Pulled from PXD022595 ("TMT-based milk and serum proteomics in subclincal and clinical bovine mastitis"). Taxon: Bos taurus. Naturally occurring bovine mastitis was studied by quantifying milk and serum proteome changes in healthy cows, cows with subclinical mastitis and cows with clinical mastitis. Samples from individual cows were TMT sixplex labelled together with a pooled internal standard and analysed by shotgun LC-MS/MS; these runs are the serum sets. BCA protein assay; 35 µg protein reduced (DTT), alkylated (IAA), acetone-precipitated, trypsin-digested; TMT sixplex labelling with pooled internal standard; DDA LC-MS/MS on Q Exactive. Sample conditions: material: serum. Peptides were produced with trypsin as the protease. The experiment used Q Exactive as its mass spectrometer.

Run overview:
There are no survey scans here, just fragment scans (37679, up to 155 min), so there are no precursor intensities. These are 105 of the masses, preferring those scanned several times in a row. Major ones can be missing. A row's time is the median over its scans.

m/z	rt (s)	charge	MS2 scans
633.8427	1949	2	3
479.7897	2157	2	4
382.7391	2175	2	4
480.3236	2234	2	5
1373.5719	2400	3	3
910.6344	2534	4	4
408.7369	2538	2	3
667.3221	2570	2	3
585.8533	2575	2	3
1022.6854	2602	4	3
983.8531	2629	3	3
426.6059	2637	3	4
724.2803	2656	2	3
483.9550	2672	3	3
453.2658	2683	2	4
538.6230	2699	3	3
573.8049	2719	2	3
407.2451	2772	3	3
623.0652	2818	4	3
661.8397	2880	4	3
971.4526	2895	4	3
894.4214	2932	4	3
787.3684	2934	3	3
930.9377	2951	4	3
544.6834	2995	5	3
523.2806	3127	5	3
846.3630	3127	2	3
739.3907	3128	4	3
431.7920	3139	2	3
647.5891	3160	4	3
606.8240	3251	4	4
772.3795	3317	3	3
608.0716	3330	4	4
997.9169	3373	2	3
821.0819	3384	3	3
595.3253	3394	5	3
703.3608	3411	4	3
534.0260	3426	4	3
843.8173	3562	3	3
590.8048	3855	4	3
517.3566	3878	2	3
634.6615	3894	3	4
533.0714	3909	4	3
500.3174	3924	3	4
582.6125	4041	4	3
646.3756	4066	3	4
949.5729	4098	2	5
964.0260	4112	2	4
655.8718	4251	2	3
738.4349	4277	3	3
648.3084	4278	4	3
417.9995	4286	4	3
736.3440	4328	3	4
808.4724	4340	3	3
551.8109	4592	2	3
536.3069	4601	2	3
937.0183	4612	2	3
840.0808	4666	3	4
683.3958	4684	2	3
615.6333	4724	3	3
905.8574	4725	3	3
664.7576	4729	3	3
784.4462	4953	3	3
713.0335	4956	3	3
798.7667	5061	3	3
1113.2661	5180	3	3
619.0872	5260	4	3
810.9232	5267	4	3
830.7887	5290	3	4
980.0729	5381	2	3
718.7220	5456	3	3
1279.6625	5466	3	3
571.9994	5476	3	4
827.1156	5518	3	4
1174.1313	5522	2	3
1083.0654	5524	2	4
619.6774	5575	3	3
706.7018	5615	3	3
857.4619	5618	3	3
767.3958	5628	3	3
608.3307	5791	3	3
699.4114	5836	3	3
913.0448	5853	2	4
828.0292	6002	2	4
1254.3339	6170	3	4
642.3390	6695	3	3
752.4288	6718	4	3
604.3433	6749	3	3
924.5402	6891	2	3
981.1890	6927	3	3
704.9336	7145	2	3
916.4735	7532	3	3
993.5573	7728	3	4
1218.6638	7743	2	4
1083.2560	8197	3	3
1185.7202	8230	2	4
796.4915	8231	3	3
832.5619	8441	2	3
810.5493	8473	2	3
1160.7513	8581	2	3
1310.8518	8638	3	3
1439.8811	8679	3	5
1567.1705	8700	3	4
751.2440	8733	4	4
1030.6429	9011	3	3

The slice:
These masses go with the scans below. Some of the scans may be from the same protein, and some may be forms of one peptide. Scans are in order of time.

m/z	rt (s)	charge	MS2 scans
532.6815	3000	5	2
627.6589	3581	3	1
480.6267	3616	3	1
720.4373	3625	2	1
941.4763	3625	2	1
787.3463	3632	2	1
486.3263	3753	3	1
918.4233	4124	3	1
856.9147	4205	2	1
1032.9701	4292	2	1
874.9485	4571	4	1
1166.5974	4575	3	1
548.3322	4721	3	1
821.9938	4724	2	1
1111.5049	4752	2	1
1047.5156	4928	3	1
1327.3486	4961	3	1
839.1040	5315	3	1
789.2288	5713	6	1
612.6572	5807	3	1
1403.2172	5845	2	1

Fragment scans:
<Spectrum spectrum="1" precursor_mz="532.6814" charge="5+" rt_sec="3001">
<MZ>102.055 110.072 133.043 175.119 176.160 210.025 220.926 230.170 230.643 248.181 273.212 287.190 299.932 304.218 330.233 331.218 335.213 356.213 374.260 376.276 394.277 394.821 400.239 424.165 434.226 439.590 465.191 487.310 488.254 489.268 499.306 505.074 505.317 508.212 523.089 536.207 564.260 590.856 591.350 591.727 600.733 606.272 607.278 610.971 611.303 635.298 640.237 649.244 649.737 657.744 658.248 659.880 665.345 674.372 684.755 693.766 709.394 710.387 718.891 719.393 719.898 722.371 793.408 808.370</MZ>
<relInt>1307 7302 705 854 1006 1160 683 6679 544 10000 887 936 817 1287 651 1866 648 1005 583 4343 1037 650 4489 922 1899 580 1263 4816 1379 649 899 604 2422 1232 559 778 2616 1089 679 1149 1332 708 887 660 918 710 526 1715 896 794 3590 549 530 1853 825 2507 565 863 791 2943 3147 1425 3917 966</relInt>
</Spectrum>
Identified fragments: nothing assigned
Proposed sequence: unknown

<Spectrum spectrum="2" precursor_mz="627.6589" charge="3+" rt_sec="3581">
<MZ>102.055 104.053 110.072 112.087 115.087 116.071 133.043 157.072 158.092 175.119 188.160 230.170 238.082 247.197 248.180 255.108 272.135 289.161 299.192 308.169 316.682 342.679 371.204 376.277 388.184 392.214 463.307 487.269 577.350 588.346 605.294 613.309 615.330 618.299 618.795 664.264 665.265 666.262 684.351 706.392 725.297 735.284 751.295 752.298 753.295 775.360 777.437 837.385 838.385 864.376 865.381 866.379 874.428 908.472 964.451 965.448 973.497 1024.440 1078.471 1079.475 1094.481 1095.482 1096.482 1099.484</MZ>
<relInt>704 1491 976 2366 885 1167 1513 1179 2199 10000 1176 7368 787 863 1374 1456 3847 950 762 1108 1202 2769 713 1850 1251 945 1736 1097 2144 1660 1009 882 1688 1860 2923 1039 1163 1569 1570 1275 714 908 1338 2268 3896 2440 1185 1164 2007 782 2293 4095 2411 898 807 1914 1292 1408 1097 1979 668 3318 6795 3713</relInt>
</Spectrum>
Identified fragments: 376.28 (y1 +K(tmt)) | 463.31 (y2 +S) | 577.35 (y3 +N) | 706.39 (y4 +E) | 777.44 (y5 +A) | 908.47 (y6 +M) | 487.27 (b2 +(tmt)-EQ) | 615.33 (b3 +Q) | 775.36 (b4 +C(cam)) | 874.43 (b5 +V) | 973.50 (b6 +V) | 102.06 (immonium E) | 104.05 (immonium M) | 133.04 (immonium C(cam)) | 230.17 (whole tag)
Proposed sequence: (tmt)-EQQC(cam)VVMAENSK(tmt) - 99%
Source protein: Plasminogen (PLG, P06868)

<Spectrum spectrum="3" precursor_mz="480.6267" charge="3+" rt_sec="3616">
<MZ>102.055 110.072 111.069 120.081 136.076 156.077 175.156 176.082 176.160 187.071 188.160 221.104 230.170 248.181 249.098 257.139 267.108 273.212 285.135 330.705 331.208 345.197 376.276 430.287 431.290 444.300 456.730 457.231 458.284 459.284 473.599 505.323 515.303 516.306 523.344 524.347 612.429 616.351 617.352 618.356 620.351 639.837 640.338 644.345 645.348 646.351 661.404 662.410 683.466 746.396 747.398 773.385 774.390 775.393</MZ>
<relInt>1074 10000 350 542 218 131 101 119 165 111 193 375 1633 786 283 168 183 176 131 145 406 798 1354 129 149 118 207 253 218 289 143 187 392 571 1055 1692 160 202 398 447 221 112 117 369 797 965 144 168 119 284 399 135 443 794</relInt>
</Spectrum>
Identified fragments: 376.28 (y1 +K(tmt)) | 505.32 (y2 +E) | 620.35 (y3 +N(deam)) | 612.43 (b4) | 683.47 (b5 +A) | 102.06 (immonium E) | 110.07 (immonium H) | 230.17 (whole tag)
Proposed sequence: (tmt)-VILGAHN(deam)EK(tmt) - 45%; or something else - 55%
Source protein: Plasminogen (PLG, P06868), if the peptide is right

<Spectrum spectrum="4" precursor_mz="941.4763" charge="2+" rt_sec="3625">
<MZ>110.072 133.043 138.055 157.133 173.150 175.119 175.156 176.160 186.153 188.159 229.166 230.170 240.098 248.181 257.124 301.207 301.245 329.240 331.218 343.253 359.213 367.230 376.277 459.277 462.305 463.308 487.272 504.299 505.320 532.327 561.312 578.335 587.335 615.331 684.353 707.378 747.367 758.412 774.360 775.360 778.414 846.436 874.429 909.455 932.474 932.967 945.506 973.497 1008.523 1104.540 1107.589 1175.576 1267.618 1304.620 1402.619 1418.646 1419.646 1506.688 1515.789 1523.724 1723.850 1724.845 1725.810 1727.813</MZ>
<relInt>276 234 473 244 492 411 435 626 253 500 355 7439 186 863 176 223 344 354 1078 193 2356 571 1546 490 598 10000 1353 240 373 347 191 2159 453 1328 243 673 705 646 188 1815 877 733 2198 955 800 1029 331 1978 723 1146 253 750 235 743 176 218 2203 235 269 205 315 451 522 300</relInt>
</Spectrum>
Compared with scan 2, this peptide measures about 0.98 Da heavier. Recurring here: that scan's b2, b3, b4, b5, b6, y1 and y2. Shifted by that mass: scan 2's y3 to 578.34, y4 to 707.38, y5 to 778.41, y6 to 909.46.
Identified fragments: 376.28 (y1 +K(tmt)) | 463.31 (y2 +S) | 578.34 (y3 +N(deam)) | 707.38 (y4 +E) | 778.41 (y5 +A) | 909.46 (y6 +M) | 1008.52 (y7 +V) | 1107.59 (y8 +V) | 1267.62 (y9 +C(cam)) | 359.21 (b1 +(tmt)-E) | 487.27 (b2 +Q) | 615.33 (b3 +Q) | 775.36 (b4 +C(cam)) | 874.43 (b5 +V) | 973.50 (b6 +V) | 1104.54 (b7 +M) | 1175.58 (b8 +A) | 1304.62 (b9 +E) | 1419.65 (b10 +N(deam)) | 1506.69 (b11 +S) | 561.31 (y3-NH3) | 1402.62 (b10-NH3) | 331.22 (a1) | 459.28 (a2) | 587.34 (a3) | 747.37 (a4) | 846.44 (a5) | 945.51 (a6) | 932.47 (prec-H2O(2+)) | 932.97 (prec-NH3(2+)) | 257.12 (int(QQ)) | 133.04 (immonium C(cam)) | 230.17 (whole tag)
Proposed sequence: (tmt)-EQQC(cam)VVMAEN(deam)SK(tmt) - 99%
Source protein: Plasminogen (PLG, P06868)

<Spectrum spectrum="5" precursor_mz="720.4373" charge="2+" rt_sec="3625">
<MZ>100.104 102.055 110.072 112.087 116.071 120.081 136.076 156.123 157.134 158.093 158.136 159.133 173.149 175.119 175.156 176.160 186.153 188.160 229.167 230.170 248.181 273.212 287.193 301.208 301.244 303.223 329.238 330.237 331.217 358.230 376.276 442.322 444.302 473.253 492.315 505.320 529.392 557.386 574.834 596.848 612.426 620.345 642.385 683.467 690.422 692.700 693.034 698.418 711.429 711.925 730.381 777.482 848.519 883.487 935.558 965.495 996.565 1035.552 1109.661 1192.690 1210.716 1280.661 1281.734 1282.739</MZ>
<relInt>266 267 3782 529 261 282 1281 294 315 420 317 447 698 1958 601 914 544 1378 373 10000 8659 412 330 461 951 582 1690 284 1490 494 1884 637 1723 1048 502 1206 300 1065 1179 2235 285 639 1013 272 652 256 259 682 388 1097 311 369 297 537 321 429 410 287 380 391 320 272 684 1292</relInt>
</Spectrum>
Identified fragments: 376.28 (y1 +K(tmt)) | 505.32 (y2 +E) | 620.35 (y3 +N(deam)) | 329.24 (b1 +(tmt)-V) | 442.32 (b2 +I) | 612.43 (b4 +LG) | 683.47 (b5 +A) | 935.56 (b7 +HN(deam)) | 301.24 (a1) | 711.43 (prec-H2O(2+)) | 711.93 (prec-NH3(2+)) | 102.06 (immonium E) | 110.07 (immonium H) | 230.17 (whole tag)
Proposed sequence: (tmt)-VILGAHN(deam)EK(tmt) - 85%; or something else - 15%
Source protein: Plasminogen (PLG, P06868)

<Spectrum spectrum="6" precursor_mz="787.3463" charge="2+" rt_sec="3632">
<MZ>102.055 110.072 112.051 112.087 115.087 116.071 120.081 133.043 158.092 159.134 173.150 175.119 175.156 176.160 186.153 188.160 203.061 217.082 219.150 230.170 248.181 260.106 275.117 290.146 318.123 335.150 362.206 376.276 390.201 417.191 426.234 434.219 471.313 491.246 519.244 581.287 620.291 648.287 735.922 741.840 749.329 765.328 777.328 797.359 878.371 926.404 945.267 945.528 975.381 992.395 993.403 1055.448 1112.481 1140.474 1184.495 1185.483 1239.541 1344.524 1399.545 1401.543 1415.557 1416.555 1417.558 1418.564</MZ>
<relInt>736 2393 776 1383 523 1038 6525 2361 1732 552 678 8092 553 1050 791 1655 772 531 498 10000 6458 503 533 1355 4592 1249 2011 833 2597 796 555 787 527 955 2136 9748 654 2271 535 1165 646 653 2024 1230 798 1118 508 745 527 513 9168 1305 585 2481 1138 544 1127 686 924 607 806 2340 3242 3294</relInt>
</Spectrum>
Identified fragments: 175.12 (y1 +R) | 335.15 (y2 +C(cam)) | 434.22 (y3 +V) | 581.29 (y4 +F) | 797.36 (y6 +TD) | 926.40 (y7 +E) | 1055.45 (y8 +E) | 1184.50 (y9 +E) | 390.20 (b1 +(tmt)-C(cam)) | 519.24 (b2 +E) | 648.29 (b3 +E) | 777.33 (b4 +E) | 878.37 (b5 +T) | 993.40 (b6 +D) | 1140.47 (b7 +F) | 1239.54 (b8 +V) | 158.09 (y1-NH3) | 318.12 (y2-NH3) | 417.19 (y3-NH3) | 362.21 (a1) | 491.25 (a2) | 620.29 (a3) | 749.33 (a4) | 1112.48 (a7) | 217.08 (int(TD)) | 260.11 (int(VC(cam))) | 102.06 (immonium E) | 112.09 (immonium R-NH3) | 120.08 (immonium F) | 133.04 (immonium C(cam)) | 230.17 (whole tag)
Proposed sequence: (tmt)-C(cam)EEETDFVC(cam)R - 99%
Source protein: Plasminogen (PLG, P06868)

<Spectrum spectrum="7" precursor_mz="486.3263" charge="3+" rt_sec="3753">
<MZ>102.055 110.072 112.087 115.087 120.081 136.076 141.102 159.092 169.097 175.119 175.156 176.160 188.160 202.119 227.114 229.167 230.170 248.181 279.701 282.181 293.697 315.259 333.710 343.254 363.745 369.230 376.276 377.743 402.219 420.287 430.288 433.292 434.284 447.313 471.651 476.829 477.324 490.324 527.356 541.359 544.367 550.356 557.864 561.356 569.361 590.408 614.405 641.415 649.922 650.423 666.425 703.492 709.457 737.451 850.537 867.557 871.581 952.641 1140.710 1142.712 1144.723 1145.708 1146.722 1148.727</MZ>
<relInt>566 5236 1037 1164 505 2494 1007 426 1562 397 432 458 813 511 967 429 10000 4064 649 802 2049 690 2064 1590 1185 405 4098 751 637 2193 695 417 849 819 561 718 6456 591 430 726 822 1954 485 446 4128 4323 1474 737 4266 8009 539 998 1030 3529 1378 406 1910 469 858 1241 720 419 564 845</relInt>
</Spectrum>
Identified fragments: 376.28 (y1 +K(tmt)) | 477.32 (y2 +T) | 590.41 (y3 +I) | 703.49 (y4 +I) | 871.58 (y6 +PA) | 557.86 (y8(2+) +SR) | 343.25 (b1 +(tmt)-L) | 430.29 (b2 +S) | 293.70 (b3(2+) +R) | 377.74 (b5(2+) +PA) | 867.56 (b6 +I) | 434.28 (b6(2+)) | 569.36 (b3-NH3) | 333.71 (b4-NH3(2+)) | 737.45 (b5-NH3) | 369.23 (b5-NH3(2+)) | 850.54 (b6-NH3) | 315.26 (a1) | 282.18 (int(PAI)) | 112.09 (immonium R-NH3) | 230.17 (whole tag)
Proposed sequence: (tmt)-LSRPAIITK(tmt) - 99%
Source protein: Plasminogen (PLG, P06868)

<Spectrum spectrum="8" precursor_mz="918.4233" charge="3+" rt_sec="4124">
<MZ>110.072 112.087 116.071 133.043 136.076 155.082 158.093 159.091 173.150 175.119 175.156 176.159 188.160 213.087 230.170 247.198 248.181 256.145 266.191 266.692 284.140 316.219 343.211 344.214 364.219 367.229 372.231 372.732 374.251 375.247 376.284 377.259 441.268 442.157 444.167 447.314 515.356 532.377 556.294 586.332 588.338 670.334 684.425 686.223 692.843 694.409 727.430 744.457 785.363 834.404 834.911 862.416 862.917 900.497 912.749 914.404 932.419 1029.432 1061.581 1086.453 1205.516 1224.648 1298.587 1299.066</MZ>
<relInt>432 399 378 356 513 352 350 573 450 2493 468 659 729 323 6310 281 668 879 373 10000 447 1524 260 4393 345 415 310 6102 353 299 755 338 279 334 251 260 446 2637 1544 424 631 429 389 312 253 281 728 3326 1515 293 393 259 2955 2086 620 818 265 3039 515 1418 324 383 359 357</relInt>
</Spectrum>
Identified fragments: 175.12 (y1 +R) | 532.38 (y2 +K(tmt)) | 266.69 (y2(2+)) | 744.46 (y4 +PD) | 372.73 (y4(2+)) | 1061.58 (y7 +TTD) | 1224.65 (y8 +Y) | 692.84 (y9(2+) +C(cam)) | 834.40 (y11(2+) +PW) | 862.92 (y12(2+) +G) | 1205.52 (y18(2+)) | 344.21 (b1 +(tmt)-N) | 441.27 (b2 +P) | 556.29 (b3 +D) | 670.33 (b4 +N) | 785.36 (b5 +D) | 914.40 (b6 +E) | 1029.43 (b7 +N(deam)) | 1086.45 (b8 +G) | 158.09 (y1-NH3) | 515.36 (y2-NH3) | 727.43 (y4-NH3) | 364.22 (y4-NH3(2+)) | 316.22 (a1) | 912.75 (prec-NH3(3+)) | 155.08 (int(GP)) | 213.09 (int(PD)) | 256.15 (int(PW-CO)) | 284.14 (int(PW)) | 442.16 (int(PDND)) | 444.17 (int(PWC(cam))) | 686.22 (int(PDNDEN(deam))) | 112.09 (immonium R-NH3) | 133.04 (immonium C(cam)) | 136.08 (immonium Y) | 159.09 (immonium W) | 230.17 (whole tag) | 834.91 (y11(2+) 13C)
Proposed sequence: (tmt)-NPDNDEN(deam)GPWC(cam)YTTDPDK(tmt)R - 99%
Source protein: Plasminogen (PLG, P06868)

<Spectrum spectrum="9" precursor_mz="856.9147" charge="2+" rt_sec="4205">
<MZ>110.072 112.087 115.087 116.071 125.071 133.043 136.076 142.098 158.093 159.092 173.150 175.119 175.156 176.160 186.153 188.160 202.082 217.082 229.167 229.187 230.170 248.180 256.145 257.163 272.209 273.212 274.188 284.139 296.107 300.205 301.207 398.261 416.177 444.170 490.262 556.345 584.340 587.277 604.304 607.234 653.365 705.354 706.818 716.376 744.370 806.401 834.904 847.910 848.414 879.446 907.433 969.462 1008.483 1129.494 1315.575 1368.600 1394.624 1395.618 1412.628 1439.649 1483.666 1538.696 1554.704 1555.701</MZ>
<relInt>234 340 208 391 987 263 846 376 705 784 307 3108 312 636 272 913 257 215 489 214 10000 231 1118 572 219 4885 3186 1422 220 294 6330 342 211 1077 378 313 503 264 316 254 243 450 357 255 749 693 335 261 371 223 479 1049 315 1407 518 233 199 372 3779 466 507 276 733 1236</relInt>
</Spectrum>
Identified fragments: 175.12 (y1 +R) | 274.19 (y2 +V) | 490.26 (y4 +SE) | 604.30 (y5 +N) | 705.35 (y6 +T) | 806.40 (y7 +T) | 969.46 (y8 +Y) | 1129.49 (y9 +C(cam)) | 1315.58 (y10 +W) | 1412.63 (y11 +P) | 706.82 (y11(2+)) | 301.21 (b1 +(tmt)-A) | 398.26 (b2 +P) | 584.34 (b3 +W) | 744.37 (b4 +C(cam)) | 907.43 (b5 +Y) | 1008.48 (b6 +T) | 1439.65 (b10) | 158.09 (y1-NH3) | 257.16 (y2-NH3) | 587.28 (y5-NH3) | 1394.62 (y11-H2O) | 273.21 (a1) | 556.35 (a3) | 716.38 (a4) | 847.91 (prec-H2O(2+)) | 202.08 (int(NS)) | 217.08 (int(SE)) | 256.15 (int(PW-CO)) | 284.14 (int(PW)) | 444.17 (int(PWC(cam))) | 607.23 (int(PWC(cam)Y)) | 112.09 (immonium R-NH3) | 133.04 (immonium C(cam)) | 136.08 (immonium Y) | 159.09 (immonium W) | 230.17 (whole tag) | 848.41 (prec-H2O(2+) 13C)
Proposed sequence: (tmt)-APWC(cam)YTTNSEVR - 99%
Source protein: Plasminogen (PLG, P06868)

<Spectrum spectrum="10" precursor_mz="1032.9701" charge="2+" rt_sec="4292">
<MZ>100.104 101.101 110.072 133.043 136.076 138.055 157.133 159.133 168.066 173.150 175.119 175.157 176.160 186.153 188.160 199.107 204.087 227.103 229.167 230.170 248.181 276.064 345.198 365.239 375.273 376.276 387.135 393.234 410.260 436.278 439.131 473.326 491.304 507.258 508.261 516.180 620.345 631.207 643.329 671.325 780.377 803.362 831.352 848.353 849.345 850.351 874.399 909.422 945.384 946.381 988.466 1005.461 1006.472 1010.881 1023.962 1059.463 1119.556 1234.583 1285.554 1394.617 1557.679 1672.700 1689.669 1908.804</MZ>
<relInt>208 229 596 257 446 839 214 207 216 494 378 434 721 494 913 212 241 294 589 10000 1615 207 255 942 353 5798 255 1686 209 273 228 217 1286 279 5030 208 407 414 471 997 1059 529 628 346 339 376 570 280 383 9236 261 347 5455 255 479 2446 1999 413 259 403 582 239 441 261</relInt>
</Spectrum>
Identified fragments: 376.28 (y1 +K(tmt)) | 491.30 (y2 +D) | 620.35 (y3 +E) | 780.38 (y4 +C(cam)) | 909.42 (y5 +E) | 1006.47 (y6 +P) | 1119.56 (y7 +I) | 1234.58 (y8 +D) | 1394.62 (y9 +C(cam)) | 1557.68 (y10 +Y) | 1672.70 (y11 +D) | 393.23 (b1 +(tmt)-Y) | 508.26 (b2 +D) | 671.33 (b3 +Y) | 831.35 (b4 +C(cam)) | 946.38 (b5 +D) | 1059.46 (b6 +I) | 1285.55 (b8 +PE) | 1689.67 (b11 +C(cam)ED) | 988.47 (y6-H2O) | 365.24 (a1) | 643.33 (a3) | 803.36 (a4) | 1023.96 (prec-H2O(2+)) | 199.11 (int(PE-CO)) | 227.10 (int(PE)) | 276.06 (int(C(cam)D)) | 387.14 (int(PEC(cam))) | 439.13 (int(DYC(cam))) | 516.18 (int(PEC(cam)E)) | 631.21 (int(PEC(cam)ED)) | 133.04 (immonium C(cam)) | 136.08 (immonium Y) | 230.17 (whole tag)
Proposed sequence: (tmt)-YDYC(cam)DIPEC(cam)EDK(tmt) - 99%
Source protein: Plasminogen (PLG, P06868)

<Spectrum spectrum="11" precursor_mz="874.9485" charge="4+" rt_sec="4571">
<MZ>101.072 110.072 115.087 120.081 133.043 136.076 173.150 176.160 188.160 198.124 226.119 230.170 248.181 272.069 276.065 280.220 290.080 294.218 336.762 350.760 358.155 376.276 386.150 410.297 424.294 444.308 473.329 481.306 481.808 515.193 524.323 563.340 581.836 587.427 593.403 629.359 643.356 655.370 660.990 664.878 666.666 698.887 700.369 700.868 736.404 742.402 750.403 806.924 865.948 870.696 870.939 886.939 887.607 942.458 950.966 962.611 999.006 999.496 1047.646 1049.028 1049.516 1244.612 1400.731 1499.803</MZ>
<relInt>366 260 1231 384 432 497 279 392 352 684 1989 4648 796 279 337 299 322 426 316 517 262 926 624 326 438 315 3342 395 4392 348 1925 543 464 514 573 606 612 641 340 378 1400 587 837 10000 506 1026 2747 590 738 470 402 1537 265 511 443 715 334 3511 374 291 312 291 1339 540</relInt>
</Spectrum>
Identified fragments: 376.28 (y1 +K(tmt)) | 473.33 (y2 +P) | 887.61 (y4 +GK(tmt)) | 444.31 (y4(2+)) | 1047.65 (y5 +C(cam)) | 524.32 (y5(2+)) | 581.84 (y6(2+) +D) | 655.37 (y7(2+) +F) | 698.89 (y8(2+) +S) | 742.40 (y9(2+) +S) | 806.92 (y10(2+) +E) | 886.94 (y11(2+) +C(cam)) | 950.97 (y12(2+) +Q) | 999.50 (y13(2+) +P) | 666.67 (y13(3+)) | 1049.03 (y14(2+) +V) | 587.43 (b1 +(tmt)-K(tmt)) | 294.22 (b1(2+)) | 350.76 (b2(2+) +L) | 424.29 (b3(2+) +F) | 962.61 (b4 +D) | 481.81 (b4(2+)) | 563.34 (b5(2+) +Y) | 643.36 (b6(2+) +C(cam)) | 1400.73 (b7 +D) | 700.87 (b7(2+)) | 1499.80 (b8 +V) | 750.40 (b8(2+)) | 942.46 (y12-NH3(2+)) | 870.70 (prec-NH3(4+)) | 198.12 (int(PQ-CO)) | 226.12 (int(PQ)) | 272.07 (int(C(cam)E-H2O)) | 276.07 (int(C(cam)D)) | 290.08 (int(C(cam)E)) | 386.15 (int(PQC(cam))) | 515.19 (int(PQC(cam)E)) | 101.07 (immonium Q) | 120.08 (immonium F) | 133.04 (immonium C(cam)) | 136.08 (immonium Y) | 230.17 (whole tag) | 870.94 (prec-NH3(4+) 13C)
Proposed sequence: (tmt)-K(tmt)LFDYC(cam)DVPQC(cam)ESSFDC(cam)GK(tmt)PK(tmt) - 99%
Source protein: a variant or close relative of Plasminogen (PLG, P06868)

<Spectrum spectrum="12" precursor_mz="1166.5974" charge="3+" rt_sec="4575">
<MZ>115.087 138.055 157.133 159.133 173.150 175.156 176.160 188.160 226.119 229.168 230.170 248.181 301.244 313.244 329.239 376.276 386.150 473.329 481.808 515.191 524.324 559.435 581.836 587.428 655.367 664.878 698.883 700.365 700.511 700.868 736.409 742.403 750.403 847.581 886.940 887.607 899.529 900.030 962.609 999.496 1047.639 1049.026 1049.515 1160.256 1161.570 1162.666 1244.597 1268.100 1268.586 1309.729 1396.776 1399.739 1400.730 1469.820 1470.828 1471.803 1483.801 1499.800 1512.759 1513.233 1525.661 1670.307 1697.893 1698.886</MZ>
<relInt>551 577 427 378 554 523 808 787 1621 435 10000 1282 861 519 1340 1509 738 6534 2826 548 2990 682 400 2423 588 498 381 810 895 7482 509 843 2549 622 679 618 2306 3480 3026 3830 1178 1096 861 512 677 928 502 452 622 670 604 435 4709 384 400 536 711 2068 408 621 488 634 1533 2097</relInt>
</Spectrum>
Identified fragments: 376.28 (y1 +K(tmt)) | 473.33 (y2 +P) | 887.61 (y4 +GK(tmt)) | 1047.64 (y5 +C(cam)) | 524.32 (y5(2+)) | 1162.67 (y6 +D) | 581.84 (y6(2+)) | 1309.73 (y7 +F) | 655.37 (y7(2+)) | 1396.78 (y8 +S) | 698.88 (y8(2+)) | 1483.80 (y9 +S) | 742.40 (y9(2+)) | 886.94 (y11(2+) +C(cam)E) | 999.50 (y13(2+) +PQ) | 1049.03 (y14(2+) +V) | 1268.10 (y17(2+) +YC(cam)D) | 587.43 (b1 +(tmt)-K(tmt)) | 700.51 (b2 +L) | 847.58 (b3 +F) | 962.61 (b4 +D) | 481.81 (b4(2+)) | 1400.73 (b7 +YC(cam)D) | 700.87 (b7(2+)) | 1499.80 (b8 +V) | 750.40 (b8(2+)) | 559.44 (a1) | 1471.80 (a8) | 1160.26 (prec-H2O(3+)) | 226.12 (int(PQ)) | 386.15 (int(PQC(cam))) | 515.19 (int(PQC(cam)E)) | 230.17 (whole tag)
Proposed sequence: (tmt)-K(tmt)LFDYC(cam)DVPQC(cam)ESSFDC(cam)GK(tmt)PK(tmt) selected as M+1 - 99%
Source protein: a variant or close relative of Plasminogen (PLG, P06868)

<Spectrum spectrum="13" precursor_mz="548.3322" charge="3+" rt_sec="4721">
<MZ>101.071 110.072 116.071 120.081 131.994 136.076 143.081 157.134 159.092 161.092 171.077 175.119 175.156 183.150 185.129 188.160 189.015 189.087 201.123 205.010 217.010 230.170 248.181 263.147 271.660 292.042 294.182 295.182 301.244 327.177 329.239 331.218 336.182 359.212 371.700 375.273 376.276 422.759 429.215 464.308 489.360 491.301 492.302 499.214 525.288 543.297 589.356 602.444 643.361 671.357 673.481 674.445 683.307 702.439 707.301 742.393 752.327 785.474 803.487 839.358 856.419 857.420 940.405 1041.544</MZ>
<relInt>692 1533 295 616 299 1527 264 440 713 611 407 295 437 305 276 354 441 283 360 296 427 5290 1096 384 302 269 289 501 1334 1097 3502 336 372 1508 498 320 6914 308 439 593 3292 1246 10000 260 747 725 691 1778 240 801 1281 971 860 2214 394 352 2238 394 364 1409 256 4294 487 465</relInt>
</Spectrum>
Identified fragments: 376.28 (y1 +K(tmt)) | 489.36 (y2 +L) | 602.44 (y3 +L) | 673.48 (y4 +A) | 359.21 (b1 +(tmt)-E) | 543.30 (b3 +PS) | 671.36 (b4 +Q) | 742.39 (b5 +A) | 857.42 (b6 +D) | 1041.54 (b8 +IA) | 525.29 (b3-H2O) | 331.22 (a1) | 643.36 (a4) | 499.21 (int(PSQAD)) | 101.07 (immonium Q) | 230.17 (whole tag)
Proposed sequence: (tmt)-EPSQADIALLK(tmt) - 99%
Source protein: Plasminogen (PLG, P06868)

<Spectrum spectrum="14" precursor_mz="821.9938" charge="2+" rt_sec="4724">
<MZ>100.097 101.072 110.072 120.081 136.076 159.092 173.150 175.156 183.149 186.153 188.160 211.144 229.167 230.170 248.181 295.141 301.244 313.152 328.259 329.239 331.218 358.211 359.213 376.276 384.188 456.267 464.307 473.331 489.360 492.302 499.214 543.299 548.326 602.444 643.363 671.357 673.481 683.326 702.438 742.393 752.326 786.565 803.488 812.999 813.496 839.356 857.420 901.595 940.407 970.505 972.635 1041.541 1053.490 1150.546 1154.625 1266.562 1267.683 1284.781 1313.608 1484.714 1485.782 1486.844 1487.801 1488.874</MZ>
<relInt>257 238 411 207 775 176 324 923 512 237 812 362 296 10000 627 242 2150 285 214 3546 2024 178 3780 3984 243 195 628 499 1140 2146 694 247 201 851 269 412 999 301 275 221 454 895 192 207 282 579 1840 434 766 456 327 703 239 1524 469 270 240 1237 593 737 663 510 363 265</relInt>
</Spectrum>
Same neutral mass as scan 13, in a different charge state and at about the same time. Recurring here: scan 13's b4, b5, b6, b8, y1, y2, y3 and y4.
Identified fragments: 376.28 (y1 +K(tmt)) | 489.36 (y2 +L) | 602.44 (y3 +L) | 673.48 (y4 +A) | 786.57 (y5 +I) | 901.60 (y6 +D) | 972.64 (y7 +A) | 1284.78 (y10 +PSQ) | 359.21 (b1 +(tmt)-E) | 456.27 (b2 +P) | 543.30 (b3 +S) | 671.36 (b4 +Q) | 742.39 (b5 +A) | 857.42 (b6 +D) | 970.51 (b7 +I) | 1041.54 (b8 +A) | 1154.63 (b9 +L) | 331.22 (a1) | 643.36 (a4) | 295.14 (int(PSQ-H2O)) | 313.15 (int(PSQ)) | 384.19 (int(PSQA)) | 499.21 (int(PSQAD)) | 101.07 (immonium Q) | 230.17 (whole tag)
Proposed sequence: (tmt)-EPSQADIALLK(tmt) - 99%
Source protein: Plasminogen (PLG, P06868)

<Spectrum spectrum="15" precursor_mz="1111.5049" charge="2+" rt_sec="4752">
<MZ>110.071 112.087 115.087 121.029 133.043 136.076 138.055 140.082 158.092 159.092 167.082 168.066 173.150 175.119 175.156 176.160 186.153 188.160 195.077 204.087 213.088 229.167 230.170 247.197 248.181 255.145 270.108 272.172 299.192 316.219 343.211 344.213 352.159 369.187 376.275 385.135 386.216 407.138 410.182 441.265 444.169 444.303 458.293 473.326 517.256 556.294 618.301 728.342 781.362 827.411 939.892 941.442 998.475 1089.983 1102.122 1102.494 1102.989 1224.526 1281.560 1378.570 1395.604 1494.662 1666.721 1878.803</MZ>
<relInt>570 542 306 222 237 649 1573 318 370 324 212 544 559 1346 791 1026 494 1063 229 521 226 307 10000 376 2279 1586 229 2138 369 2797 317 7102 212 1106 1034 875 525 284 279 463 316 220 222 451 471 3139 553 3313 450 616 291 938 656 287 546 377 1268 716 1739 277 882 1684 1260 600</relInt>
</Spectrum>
Identified fragments: 175.12 (y1 +R) | 272.17 (y2 +P) | 386.22 (y3 +N) | 517.26 (y4 +M) | 618.30 (y5 +T) | 781.36 (y6 +Y) | 1224.53 (y9 +PWC(cam)) | 1281.56 (y10 +G) | 1395.60 (y11 +N) | 1494.66 (y12 +V) | 1666.72 (y14 +GD) | 1878.80 (y16 +PD) | 939.89 (y16(2+)) | 344.21 (b1 +(tmt)-N) | 441.27 (b2 +P) | 556.29 (b3 +D) | 728.34 (b5 +GD) | 827.41 (b6 +V) | 941.44 (b7 +N) | 998.48 (b8 +G) | 158.09 (y1-NH3) | 255.15 (y2-NH3) | 369.19 (y3-NH3) | 1378.57 (y11-NH3) | 316.22 (a1) | 1102.49 (prec-H2O(2+)) | 1102.99 (prec-NH3(2+)) | 213.09 (int(PD)) | 270.11 (int(PDG)) | 385.14 (int(PDGD)) | 444.17 (int(PWC(cam))) | 112.09 (immonium R-NH3) | 133.04 (immonium C(cam)) | 136.08 (immonium Y) | 159.09 (immonium W) | 230.17 (whole tag)
Proposed sequence: (tmt)-NPDGDVNGPWC(cam)YTMNPR - 99%
Source protein: Plasminogen (PLG, P06868)

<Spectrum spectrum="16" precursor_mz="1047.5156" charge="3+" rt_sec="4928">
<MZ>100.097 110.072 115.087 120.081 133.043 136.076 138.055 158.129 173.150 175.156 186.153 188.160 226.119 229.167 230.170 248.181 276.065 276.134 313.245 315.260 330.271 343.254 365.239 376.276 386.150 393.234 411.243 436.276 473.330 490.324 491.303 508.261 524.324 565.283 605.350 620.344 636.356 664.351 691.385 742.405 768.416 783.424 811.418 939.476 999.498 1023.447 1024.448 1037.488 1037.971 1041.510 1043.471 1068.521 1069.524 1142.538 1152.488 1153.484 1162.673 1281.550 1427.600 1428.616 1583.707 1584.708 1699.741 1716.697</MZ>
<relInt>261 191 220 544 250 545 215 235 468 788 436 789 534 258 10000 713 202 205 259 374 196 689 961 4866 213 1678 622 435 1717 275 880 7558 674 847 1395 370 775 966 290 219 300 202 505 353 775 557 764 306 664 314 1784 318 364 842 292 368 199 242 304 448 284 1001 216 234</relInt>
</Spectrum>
Identified fragments: 376.28 (y1 +K(tmt)) | 473.33 (y2 +P) | 524.32 (y5(2+) +C(cam)GK(tmt)) | 1162.67 (y6 +D) | 742.41 (y9(2+) +SSF) | 999.50 (y13(2+)) | 343.25 (b1 +(tmt)-L) | 490.32 (b2 +F) | 605.35 (b3 +D) | 768.42 (b4 +Y) | 1043.47 (b6 +C(cam)D) | 1142.54 (b7 +V) | 315.26 (a1) | 1041.51 (prec-NH3(3+)) | 386.15 (int(PQC(cam))) | 120.08 (immonium F) | 133.04 (immonium C(cam)) | 136.08 (immonium Y) | 230.17 (whole tag)
Proposed sequence: (tmt)-LFDYC(cam)DVPQC(cam)ESSFDC(cam)GK(tmt)PK(tmt) selected as M+1 - 99%
Source protein: a variant or close relative of Plasminogen (PLG, P06868)

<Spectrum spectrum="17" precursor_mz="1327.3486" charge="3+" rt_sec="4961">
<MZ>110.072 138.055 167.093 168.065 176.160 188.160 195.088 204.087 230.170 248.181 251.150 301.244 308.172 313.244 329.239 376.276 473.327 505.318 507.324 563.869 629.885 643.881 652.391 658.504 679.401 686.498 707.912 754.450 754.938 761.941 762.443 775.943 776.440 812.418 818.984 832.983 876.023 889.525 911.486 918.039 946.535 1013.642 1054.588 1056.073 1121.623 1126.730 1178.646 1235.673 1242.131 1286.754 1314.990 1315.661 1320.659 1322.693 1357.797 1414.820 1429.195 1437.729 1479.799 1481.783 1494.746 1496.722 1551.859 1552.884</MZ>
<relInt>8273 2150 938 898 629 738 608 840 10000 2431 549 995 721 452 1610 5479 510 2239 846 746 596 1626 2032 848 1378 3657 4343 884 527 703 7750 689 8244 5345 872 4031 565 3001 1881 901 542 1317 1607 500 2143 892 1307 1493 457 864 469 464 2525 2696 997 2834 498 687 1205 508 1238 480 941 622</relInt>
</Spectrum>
Identified fragments: 376.28 (y1 +K(tmt)) | 505.32 (y2 +E) | 652.39 (y3 +F) | 812.42 (y4 +C(cam)) | 911.49 (y5 +V) | 1121.62 (y7 +PL) | 1178.65 (y8 +G) | 1235.67 (y9 +G) | 1322.69 (y10 +S) | 1437.73 (y11 +D) | 1494.75 (y12 +G) | 329.24 (b1 +(tmt)-V) | 686.50 (b2 +K(tmt)) | 1013.64 (b5 +PTE) | 507.32 (b5(2+)) | 1126.73 (b6 +L) | 563.87 (b6(2+)) | 1286.75 (b7 +C(cam)) | 643.88 (b7(2+)) | 1357.80 (b8 +A) | 679.40 (b8(2+)) | 1414.82 (b9 +G) | 707.91 (b9(2+)) | 776.44 (b10(2+) +H) | 832.98 (b11(2+) +L) | 889.53 (b12(2+) +I) | 918.04 (b13(2+) +G) | 1054.59 (b16(2+) +GTD) | 301.24 (a1) | 658.50 (a2) | 1320.66 (prec-NH3(3+)) | 167.09 (int(GH-CO)) | 195.09 (int(GH)) | 251.15 (int(HL)) | 308.17 (int(GHL)) | 110.07 (immonium H) | 230.17 (whole tag)
Proposed sequence: (tmt)-VK(tmt)PTELC(cam)AGHLIGGTDSC(cam)QGDSGGPLVC(cam)FEK(tmt) selected as M+3 - 95%
Source protein: Plasminogen (PLG, P06868)

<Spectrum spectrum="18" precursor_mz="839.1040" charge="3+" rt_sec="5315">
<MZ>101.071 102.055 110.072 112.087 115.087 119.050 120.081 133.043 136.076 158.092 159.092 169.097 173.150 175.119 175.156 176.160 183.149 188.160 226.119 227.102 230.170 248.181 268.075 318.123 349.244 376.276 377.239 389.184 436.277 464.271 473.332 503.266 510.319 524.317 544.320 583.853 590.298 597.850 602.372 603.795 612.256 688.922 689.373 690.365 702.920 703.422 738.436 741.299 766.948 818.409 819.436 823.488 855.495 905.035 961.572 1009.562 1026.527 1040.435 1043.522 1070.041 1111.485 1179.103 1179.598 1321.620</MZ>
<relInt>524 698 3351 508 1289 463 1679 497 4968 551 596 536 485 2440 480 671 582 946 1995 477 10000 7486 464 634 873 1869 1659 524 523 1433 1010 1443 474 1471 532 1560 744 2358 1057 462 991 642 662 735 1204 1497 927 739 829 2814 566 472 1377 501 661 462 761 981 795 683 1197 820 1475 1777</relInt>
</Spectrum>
Identified fragments: 175.12 (y1 +R) | 612.26 (y4 +NYC(cam)) | 741.30 (y5 +E) | 1111.49 (y9) | 1321.62 (y11 +PL) | 1026.53 (y15(2+)) | 1070.04 (y16(2+) +S) | 377.24 (b1 +(tmt)-F) | 464.27 (b2 +S) | 690.37 (b4 +PE) | 524.32 (b5(2+) +K(tmt)) | 597.85 (b6(2+) +F) | 702.92 (b8(2+) +PL) | 738.44 (b9(2+) +A) | 766.95 (b10(2+) +G) | 823.49 (b11(2+) +L) | 1009.56 (b14(2+) +EEN) | 158.09 (y1-NH3) | 318.12 (y2-NH3) | 349.24 (a1) | 436.28 (a2) | 102.06 (immonium E) | 112.09 (immonium R-NH3) | 120.08 (immonium F) | 133.04 (immonium C(cam)) | 136.08 (immonium Y) | 230.17 (whole tag) | 703.42 (b8(2+) 13C)
Proposed sequence: (tmt)-FSPEK(tmt)FPLAGLEENYC(cam)R - 99%
Source protein: Plasminogen (PLG, P06868)

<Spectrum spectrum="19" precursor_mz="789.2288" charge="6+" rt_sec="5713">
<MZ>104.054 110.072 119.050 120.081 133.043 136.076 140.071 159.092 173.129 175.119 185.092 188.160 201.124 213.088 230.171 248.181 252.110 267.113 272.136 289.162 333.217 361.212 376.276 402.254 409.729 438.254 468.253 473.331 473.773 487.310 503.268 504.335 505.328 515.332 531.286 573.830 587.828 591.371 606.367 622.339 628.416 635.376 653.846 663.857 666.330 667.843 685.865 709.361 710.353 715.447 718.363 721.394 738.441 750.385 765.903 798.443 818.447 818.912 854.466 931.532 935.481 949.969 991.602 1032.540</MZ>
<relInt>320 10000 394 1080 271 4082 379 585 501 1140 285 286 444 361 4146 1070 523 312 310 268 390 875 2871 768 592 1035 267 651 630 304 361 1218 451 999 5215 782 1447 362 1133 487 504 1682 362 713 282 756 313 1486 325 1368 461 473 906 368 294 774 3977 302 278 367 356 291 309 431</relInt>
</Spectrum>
Identified fragments: nothing assigned
Proposed sequence: unassigned
Seems to contain ions of: (tmt)-LFTFHADIC(cam)TLPDTEK(tmt) (3+), giving 376.28 (y1) | 591.37 (b3) | 606.37 (y3) | 721.39 (y4) | 738.44 (b4) | 818.45 (y5) | 931.53 (y6)

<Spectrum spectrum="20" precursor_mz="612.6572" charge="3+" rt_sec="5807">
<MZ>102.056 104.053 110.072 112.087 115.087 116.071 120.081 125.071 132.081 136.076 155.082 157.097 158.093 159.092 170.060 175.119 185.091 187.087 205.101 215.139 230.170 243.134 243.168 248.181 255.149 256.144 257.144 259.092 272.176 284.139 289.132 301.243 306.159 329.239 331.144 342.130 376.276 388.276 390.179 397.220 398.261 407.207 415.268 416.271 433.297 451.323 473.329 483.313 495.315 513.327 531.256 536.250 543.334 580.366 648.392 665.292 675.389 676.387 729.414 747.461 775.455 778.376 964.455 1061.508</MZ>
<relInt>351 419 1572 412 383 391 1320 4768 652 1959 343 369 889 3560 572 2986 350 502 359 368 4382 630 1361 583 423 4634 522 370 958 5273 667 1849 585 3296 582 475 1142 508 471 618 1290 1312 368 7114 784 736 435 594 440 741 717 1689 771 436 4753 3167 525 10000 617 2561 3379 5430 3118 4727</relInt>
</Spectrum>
Identified fragments: 175.12 (y1 +R) | 306.16 (y2 +M) | 407.21 (y3 +T) | 536.25 (y4 +E) | 665.29 (y5 +E) | 778.38 (y6 +I) | 964.46 (y7 +W) | 1061.51 (y8 +P) | 531.26 (y8(2+)) | 329.24 (b1 +(tmt)-V) | 416.27 (b2 +S) | 513.33 (b3 +P) | 676.39 (b4 +Y) | 775.46 (b5 +V) | 158.09 (y1-NH3) | 289.13 (y2-NH3) | 390.18 (y3-NH3) | 398.26 (b2-H2O) | 495.32 (b3-H2O) | 301.24 (a1) | 388.28 (a2) | 648.39 (a4) | 747.46 (a5) | 157.10 (int(SP-CO)) | 185.09 (int(SP)) | 215.14 (int(IE-CO)) | 243.13 (int(IE)) | 256.14 (int(PW-CO)) | 259.09 (int(EE)) | 284.14 (int(PW)) | 397.22 (int(PWI)) | 102.06 (immonium E) | 104.05 (immonium M) | 112.09 (immonium R-NH3) | 136.08 (immonium Y) | 159.09 (immonium W) | 230.17 (whole tag)
Proposed sequence: (tmt)-VSPYVPWIEETMR - 99%
Source protein: Plasminogen (PLG, P06868)

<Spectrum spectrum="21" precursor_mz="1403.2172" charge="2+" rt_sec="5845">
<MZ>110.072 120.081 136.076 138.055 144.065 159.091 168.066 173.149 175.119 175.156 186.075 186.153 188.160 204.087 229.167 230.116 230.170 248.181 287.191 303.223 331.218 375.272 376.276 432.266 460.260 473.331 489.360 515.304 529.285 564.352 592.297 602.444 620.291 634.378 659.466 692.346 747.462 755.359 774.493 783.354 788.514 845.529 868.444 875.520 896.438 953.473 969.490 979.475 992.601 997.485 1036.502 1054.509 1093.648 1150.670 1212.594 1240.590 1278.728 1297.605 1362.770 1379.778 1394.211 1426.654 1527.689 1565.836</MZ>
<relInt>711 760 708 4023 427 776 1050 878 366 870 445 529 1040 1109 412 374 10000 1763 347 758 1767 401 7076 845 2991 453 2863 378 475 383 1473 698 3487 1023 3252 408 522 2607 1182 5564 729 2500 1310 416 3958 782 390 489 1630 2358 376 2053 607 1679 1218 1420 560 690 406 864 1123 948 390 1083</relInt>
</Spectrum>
Identified fragments: 376.28 (y1 +K(tmt)) | 489.36 (y2 +L) | 602.44 (y3 +L) | 659.47 (y4 +G) | 788.51 (y5 +E) | 845.53 (y6 +G) | 992.60 (y7 +F) | 1093.65 (y8 +T) | 1150.67 (y9 +G) | 1278.73 (y10 +Q) | 1379.78 (y11 +T) | 1565.84 (y13 +GE) | 331.22 (b1 +(tmt)-T) | 460.26 (b2 +E) | 620.29 (b3 +C(cam)) | 783.35 (b4 +Y) | 896.44 (b5 +I) | 997.49 (b6 +T) | 1054.51 (b7 +G) | 1240.59 (b8 +W) | 1297.61 (b9 +G) | 1426.65 (b10 +E) | 1527.69 (b11 +T) | 979.48 (b6-H2O) | 1036.50 (b7-H2O) | 303.22 (a1) | 432.27 (a2) | 592.30 (a3) | 755.36 (a4) | 868.44 (a5) | 969.49 (a6) | 1212.59 (a8) | 1394.21 (prec-H2O(2+)) | 120.08 (immonium F) | 136.08 (immonium Y) | 159.09 (immonium W) | 230.17 (whole tag)
Proposed sequence: (tmt)-TEC(cam)YITGWGETQGTFGEGLLK(tmt) - 99%
Source protein: Plasminogen (PLG, P06868)

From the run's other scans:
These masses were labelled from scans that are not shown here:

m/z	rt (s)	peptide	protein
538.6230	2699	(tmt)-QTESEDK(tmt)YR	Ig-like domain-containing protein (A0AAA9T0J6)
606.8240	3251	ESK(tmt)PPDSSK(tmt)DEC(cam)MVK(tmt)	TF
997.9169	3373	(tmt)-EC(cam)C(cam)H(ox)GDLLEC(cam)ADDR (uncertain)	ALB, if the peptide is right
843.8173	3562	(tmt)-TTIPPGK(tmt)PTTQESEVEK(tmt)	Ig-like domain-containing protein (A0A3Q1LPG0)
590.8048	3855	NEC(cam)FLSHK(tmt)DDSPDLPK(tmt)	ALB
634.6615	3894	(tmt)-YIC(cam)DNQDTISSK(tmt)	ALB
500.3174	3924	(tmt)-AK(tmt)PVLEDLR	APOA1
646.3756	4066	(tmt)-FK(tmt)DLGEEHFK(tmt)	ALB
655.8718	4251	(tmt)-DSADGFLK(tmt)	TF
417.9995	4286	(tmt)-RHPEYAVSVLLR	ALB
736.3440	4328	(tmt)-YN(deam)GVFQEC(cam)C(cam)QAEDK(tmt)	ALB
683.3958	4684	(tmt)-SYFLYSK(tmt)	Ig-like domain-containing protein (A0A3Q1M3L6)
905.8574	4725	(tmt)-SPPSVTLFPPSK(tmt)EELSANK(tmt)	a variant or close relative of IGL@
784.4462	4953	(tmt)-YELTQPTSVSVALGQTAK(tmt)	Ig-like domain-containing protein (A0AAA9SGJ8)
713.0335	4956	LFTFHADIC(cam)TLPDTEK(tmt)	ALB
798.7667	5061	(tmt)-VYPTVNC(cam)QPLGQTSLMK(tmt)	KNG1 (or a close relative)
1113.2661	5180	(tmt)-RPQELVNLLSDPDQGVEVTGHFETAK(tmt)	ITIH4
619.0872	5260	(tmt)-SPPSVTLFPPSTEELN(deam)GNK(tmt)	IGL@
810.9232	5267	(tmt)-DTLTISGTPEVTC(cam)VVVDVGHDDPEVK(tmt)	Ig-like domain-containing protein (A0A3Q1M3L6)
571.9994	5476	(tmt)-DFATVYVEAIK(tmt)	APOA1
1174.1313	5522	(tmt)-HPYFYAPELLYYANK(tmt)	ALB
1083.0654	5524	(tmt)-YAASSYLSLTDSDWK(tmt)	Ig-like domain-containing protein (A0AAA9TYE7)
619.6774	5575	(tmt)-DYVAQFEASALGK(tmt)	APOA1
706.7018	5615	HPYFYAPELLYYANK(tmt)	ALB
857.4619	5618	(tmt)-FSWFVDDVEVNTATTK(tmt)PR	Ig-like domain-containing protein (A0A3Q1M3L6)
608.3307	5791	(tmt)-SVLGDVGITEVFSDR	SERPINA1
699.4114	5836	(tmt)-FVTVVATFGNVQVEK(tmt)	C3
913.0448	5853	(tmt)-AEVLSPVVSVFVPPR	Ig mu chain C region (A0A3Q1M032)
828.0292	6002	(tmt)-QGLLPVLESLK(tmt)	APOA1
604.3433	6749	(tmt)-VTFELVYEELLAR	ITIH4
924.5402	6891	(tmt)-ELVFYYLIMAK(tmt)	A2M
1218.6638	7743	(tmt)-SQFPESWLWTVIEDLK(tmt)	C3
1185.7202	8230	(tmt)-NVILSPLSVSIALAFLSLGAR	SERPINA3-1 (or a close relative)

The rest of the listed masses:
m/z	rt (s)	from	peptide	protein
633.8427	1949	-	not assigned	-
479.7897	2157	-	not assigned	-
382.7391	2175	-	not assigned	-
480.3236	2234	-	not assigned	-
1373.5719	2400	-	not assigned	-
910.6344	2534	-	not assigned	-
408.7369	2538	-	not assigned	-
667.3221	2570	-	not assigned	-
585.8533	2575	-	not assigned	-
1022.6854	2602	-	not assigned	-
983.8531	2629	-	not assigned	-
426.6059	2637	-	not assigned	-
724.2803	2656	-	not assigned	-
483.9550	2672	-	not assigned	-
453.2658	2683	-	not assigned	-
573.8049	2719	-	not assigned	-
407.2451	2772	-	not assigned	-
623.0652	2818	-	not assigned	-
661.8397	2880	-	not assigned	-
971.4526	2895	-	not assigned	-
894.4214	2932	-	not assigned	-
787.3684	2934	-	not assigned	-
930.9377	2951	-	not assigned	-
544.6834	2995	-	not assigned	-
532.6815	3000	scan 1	not assigned	-
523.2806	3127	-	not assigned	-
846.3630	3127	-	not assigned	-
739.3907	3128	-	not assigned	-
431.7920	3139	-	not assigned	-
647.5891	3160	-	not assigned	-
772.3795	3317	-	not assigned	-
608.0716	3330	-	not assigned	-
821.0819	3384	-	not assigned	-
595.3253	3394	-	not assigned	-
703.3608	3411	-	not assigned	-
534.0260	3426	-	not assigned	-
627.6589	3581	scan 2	(tmt)-EQQC(cam)VVMAENSK(tmt)	PLG
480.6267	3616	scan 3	(tmt)-VILGAHN(deam)EK(tmt) (only a guess)	PLG, if the peptide is right
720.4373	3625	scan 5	(tmt)-VILGAHN(deam)EK(tmt)	PLG
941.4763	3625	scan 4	(tmt)-EQQC(cam)VVMAEN(deam)SK(tmt)	PLG
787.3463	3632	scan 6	(tmt)-C(cam)EEETDFVC(cam)R	PLG
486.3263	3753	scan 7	(tmt)-LSRPAIITK(tmt)	PLG
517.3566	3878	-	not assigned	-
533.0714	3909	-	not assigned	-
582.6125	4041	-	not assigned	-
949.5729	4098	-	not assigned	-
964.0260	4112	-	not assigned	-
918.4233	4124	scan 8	(tmt)-NPDNDEN(deam)GPWC(cam)YTTDPDK(tmt)R	PLG
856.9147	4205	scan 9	(tmt)-APWC(cam)YTTNSEVR	PLG
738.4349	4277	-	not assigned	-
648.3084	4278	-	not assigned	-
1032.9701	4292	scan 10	(tmt)-YDYC(cam)DIPEC(cam)EDK(tmt)	PLG
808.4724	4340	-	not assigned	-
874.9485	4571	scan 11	(tmt)-K(tmt)LFDYC(cam)DVPQC(cam)ESSFDC(cam)GK(tmt)PK(tmt)	a variant or close relative of PLG
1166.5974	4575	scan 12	(tmt)-K(tmt)LFDYC(cam)DVPQC(cam)ESSFDC(cam)GK(tmt)PK(tmt) selected as M+1	a variant or close relative of PLG
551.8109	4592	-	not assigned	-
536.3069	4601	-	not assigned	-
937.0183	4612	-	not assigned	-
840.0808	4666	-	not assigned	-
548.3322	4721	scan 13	(tmt)-EPSQADIALLK(tmt)	PLG
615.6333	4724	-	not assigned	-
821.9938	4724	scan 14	(tmt)-EPSQADIALLK(tmt)	PLG
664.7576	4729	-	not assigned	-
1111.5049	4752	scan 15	(tmt)-NPDGDVNGPWC(cam)YTMNPR	PLG
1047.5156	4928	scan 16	(tmt)-LFDYC(cam)DVPQC(cam)ESSFDC(cam)GK(tmt)PK(tmt) selected as M+1	a variant or close relative of PLG
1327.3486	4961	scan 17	(tmt)-VK(tmt)PTELC(cam)AGHLIGGTDSC(cam)QGDSGGPLVC(cam)FEK(tmt) selected as M+3	PLG
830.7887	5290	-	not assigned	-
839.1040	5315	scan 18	(tmt)-FSPEK(tmt)FPLAGLEENYC(cam)R	PLG
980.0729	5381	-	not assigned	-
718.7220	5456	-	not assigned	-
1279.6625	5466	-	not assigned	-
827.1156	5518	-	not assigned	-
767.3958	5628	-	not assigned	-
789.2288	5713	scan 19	not assigned	-
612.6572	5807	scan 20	(tmt)-VSPYVPWIEETMR	PLG
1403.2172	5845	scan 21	(tmt)-TEC(cam)YITGWGETQGTFGEGLLK(tmt)	PLG
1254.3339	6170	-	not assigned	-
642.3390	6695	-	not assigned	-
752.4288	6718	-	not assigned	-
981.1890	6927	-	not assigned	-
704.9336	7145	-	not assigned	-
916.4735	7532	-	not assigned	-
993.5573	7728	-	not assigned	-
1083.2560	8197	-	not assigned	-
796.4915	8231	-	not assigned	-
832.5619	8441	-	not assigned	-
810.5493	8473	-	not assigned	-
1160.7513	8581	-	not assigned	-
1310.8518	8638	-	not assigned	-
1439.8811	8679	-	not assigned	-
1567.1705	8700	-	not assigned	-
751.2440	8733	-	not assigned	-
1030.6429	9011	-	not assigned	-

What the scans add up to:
- Scans 2, 4, 5, 6, 7, 8, 9, 10, 11, 12, 13, 14, 15, 16, 17, 18, 20 and 21: 15 peptides of Plasminogen (PLG, P06868) or of its close relatives. Scan 3 may belong here too.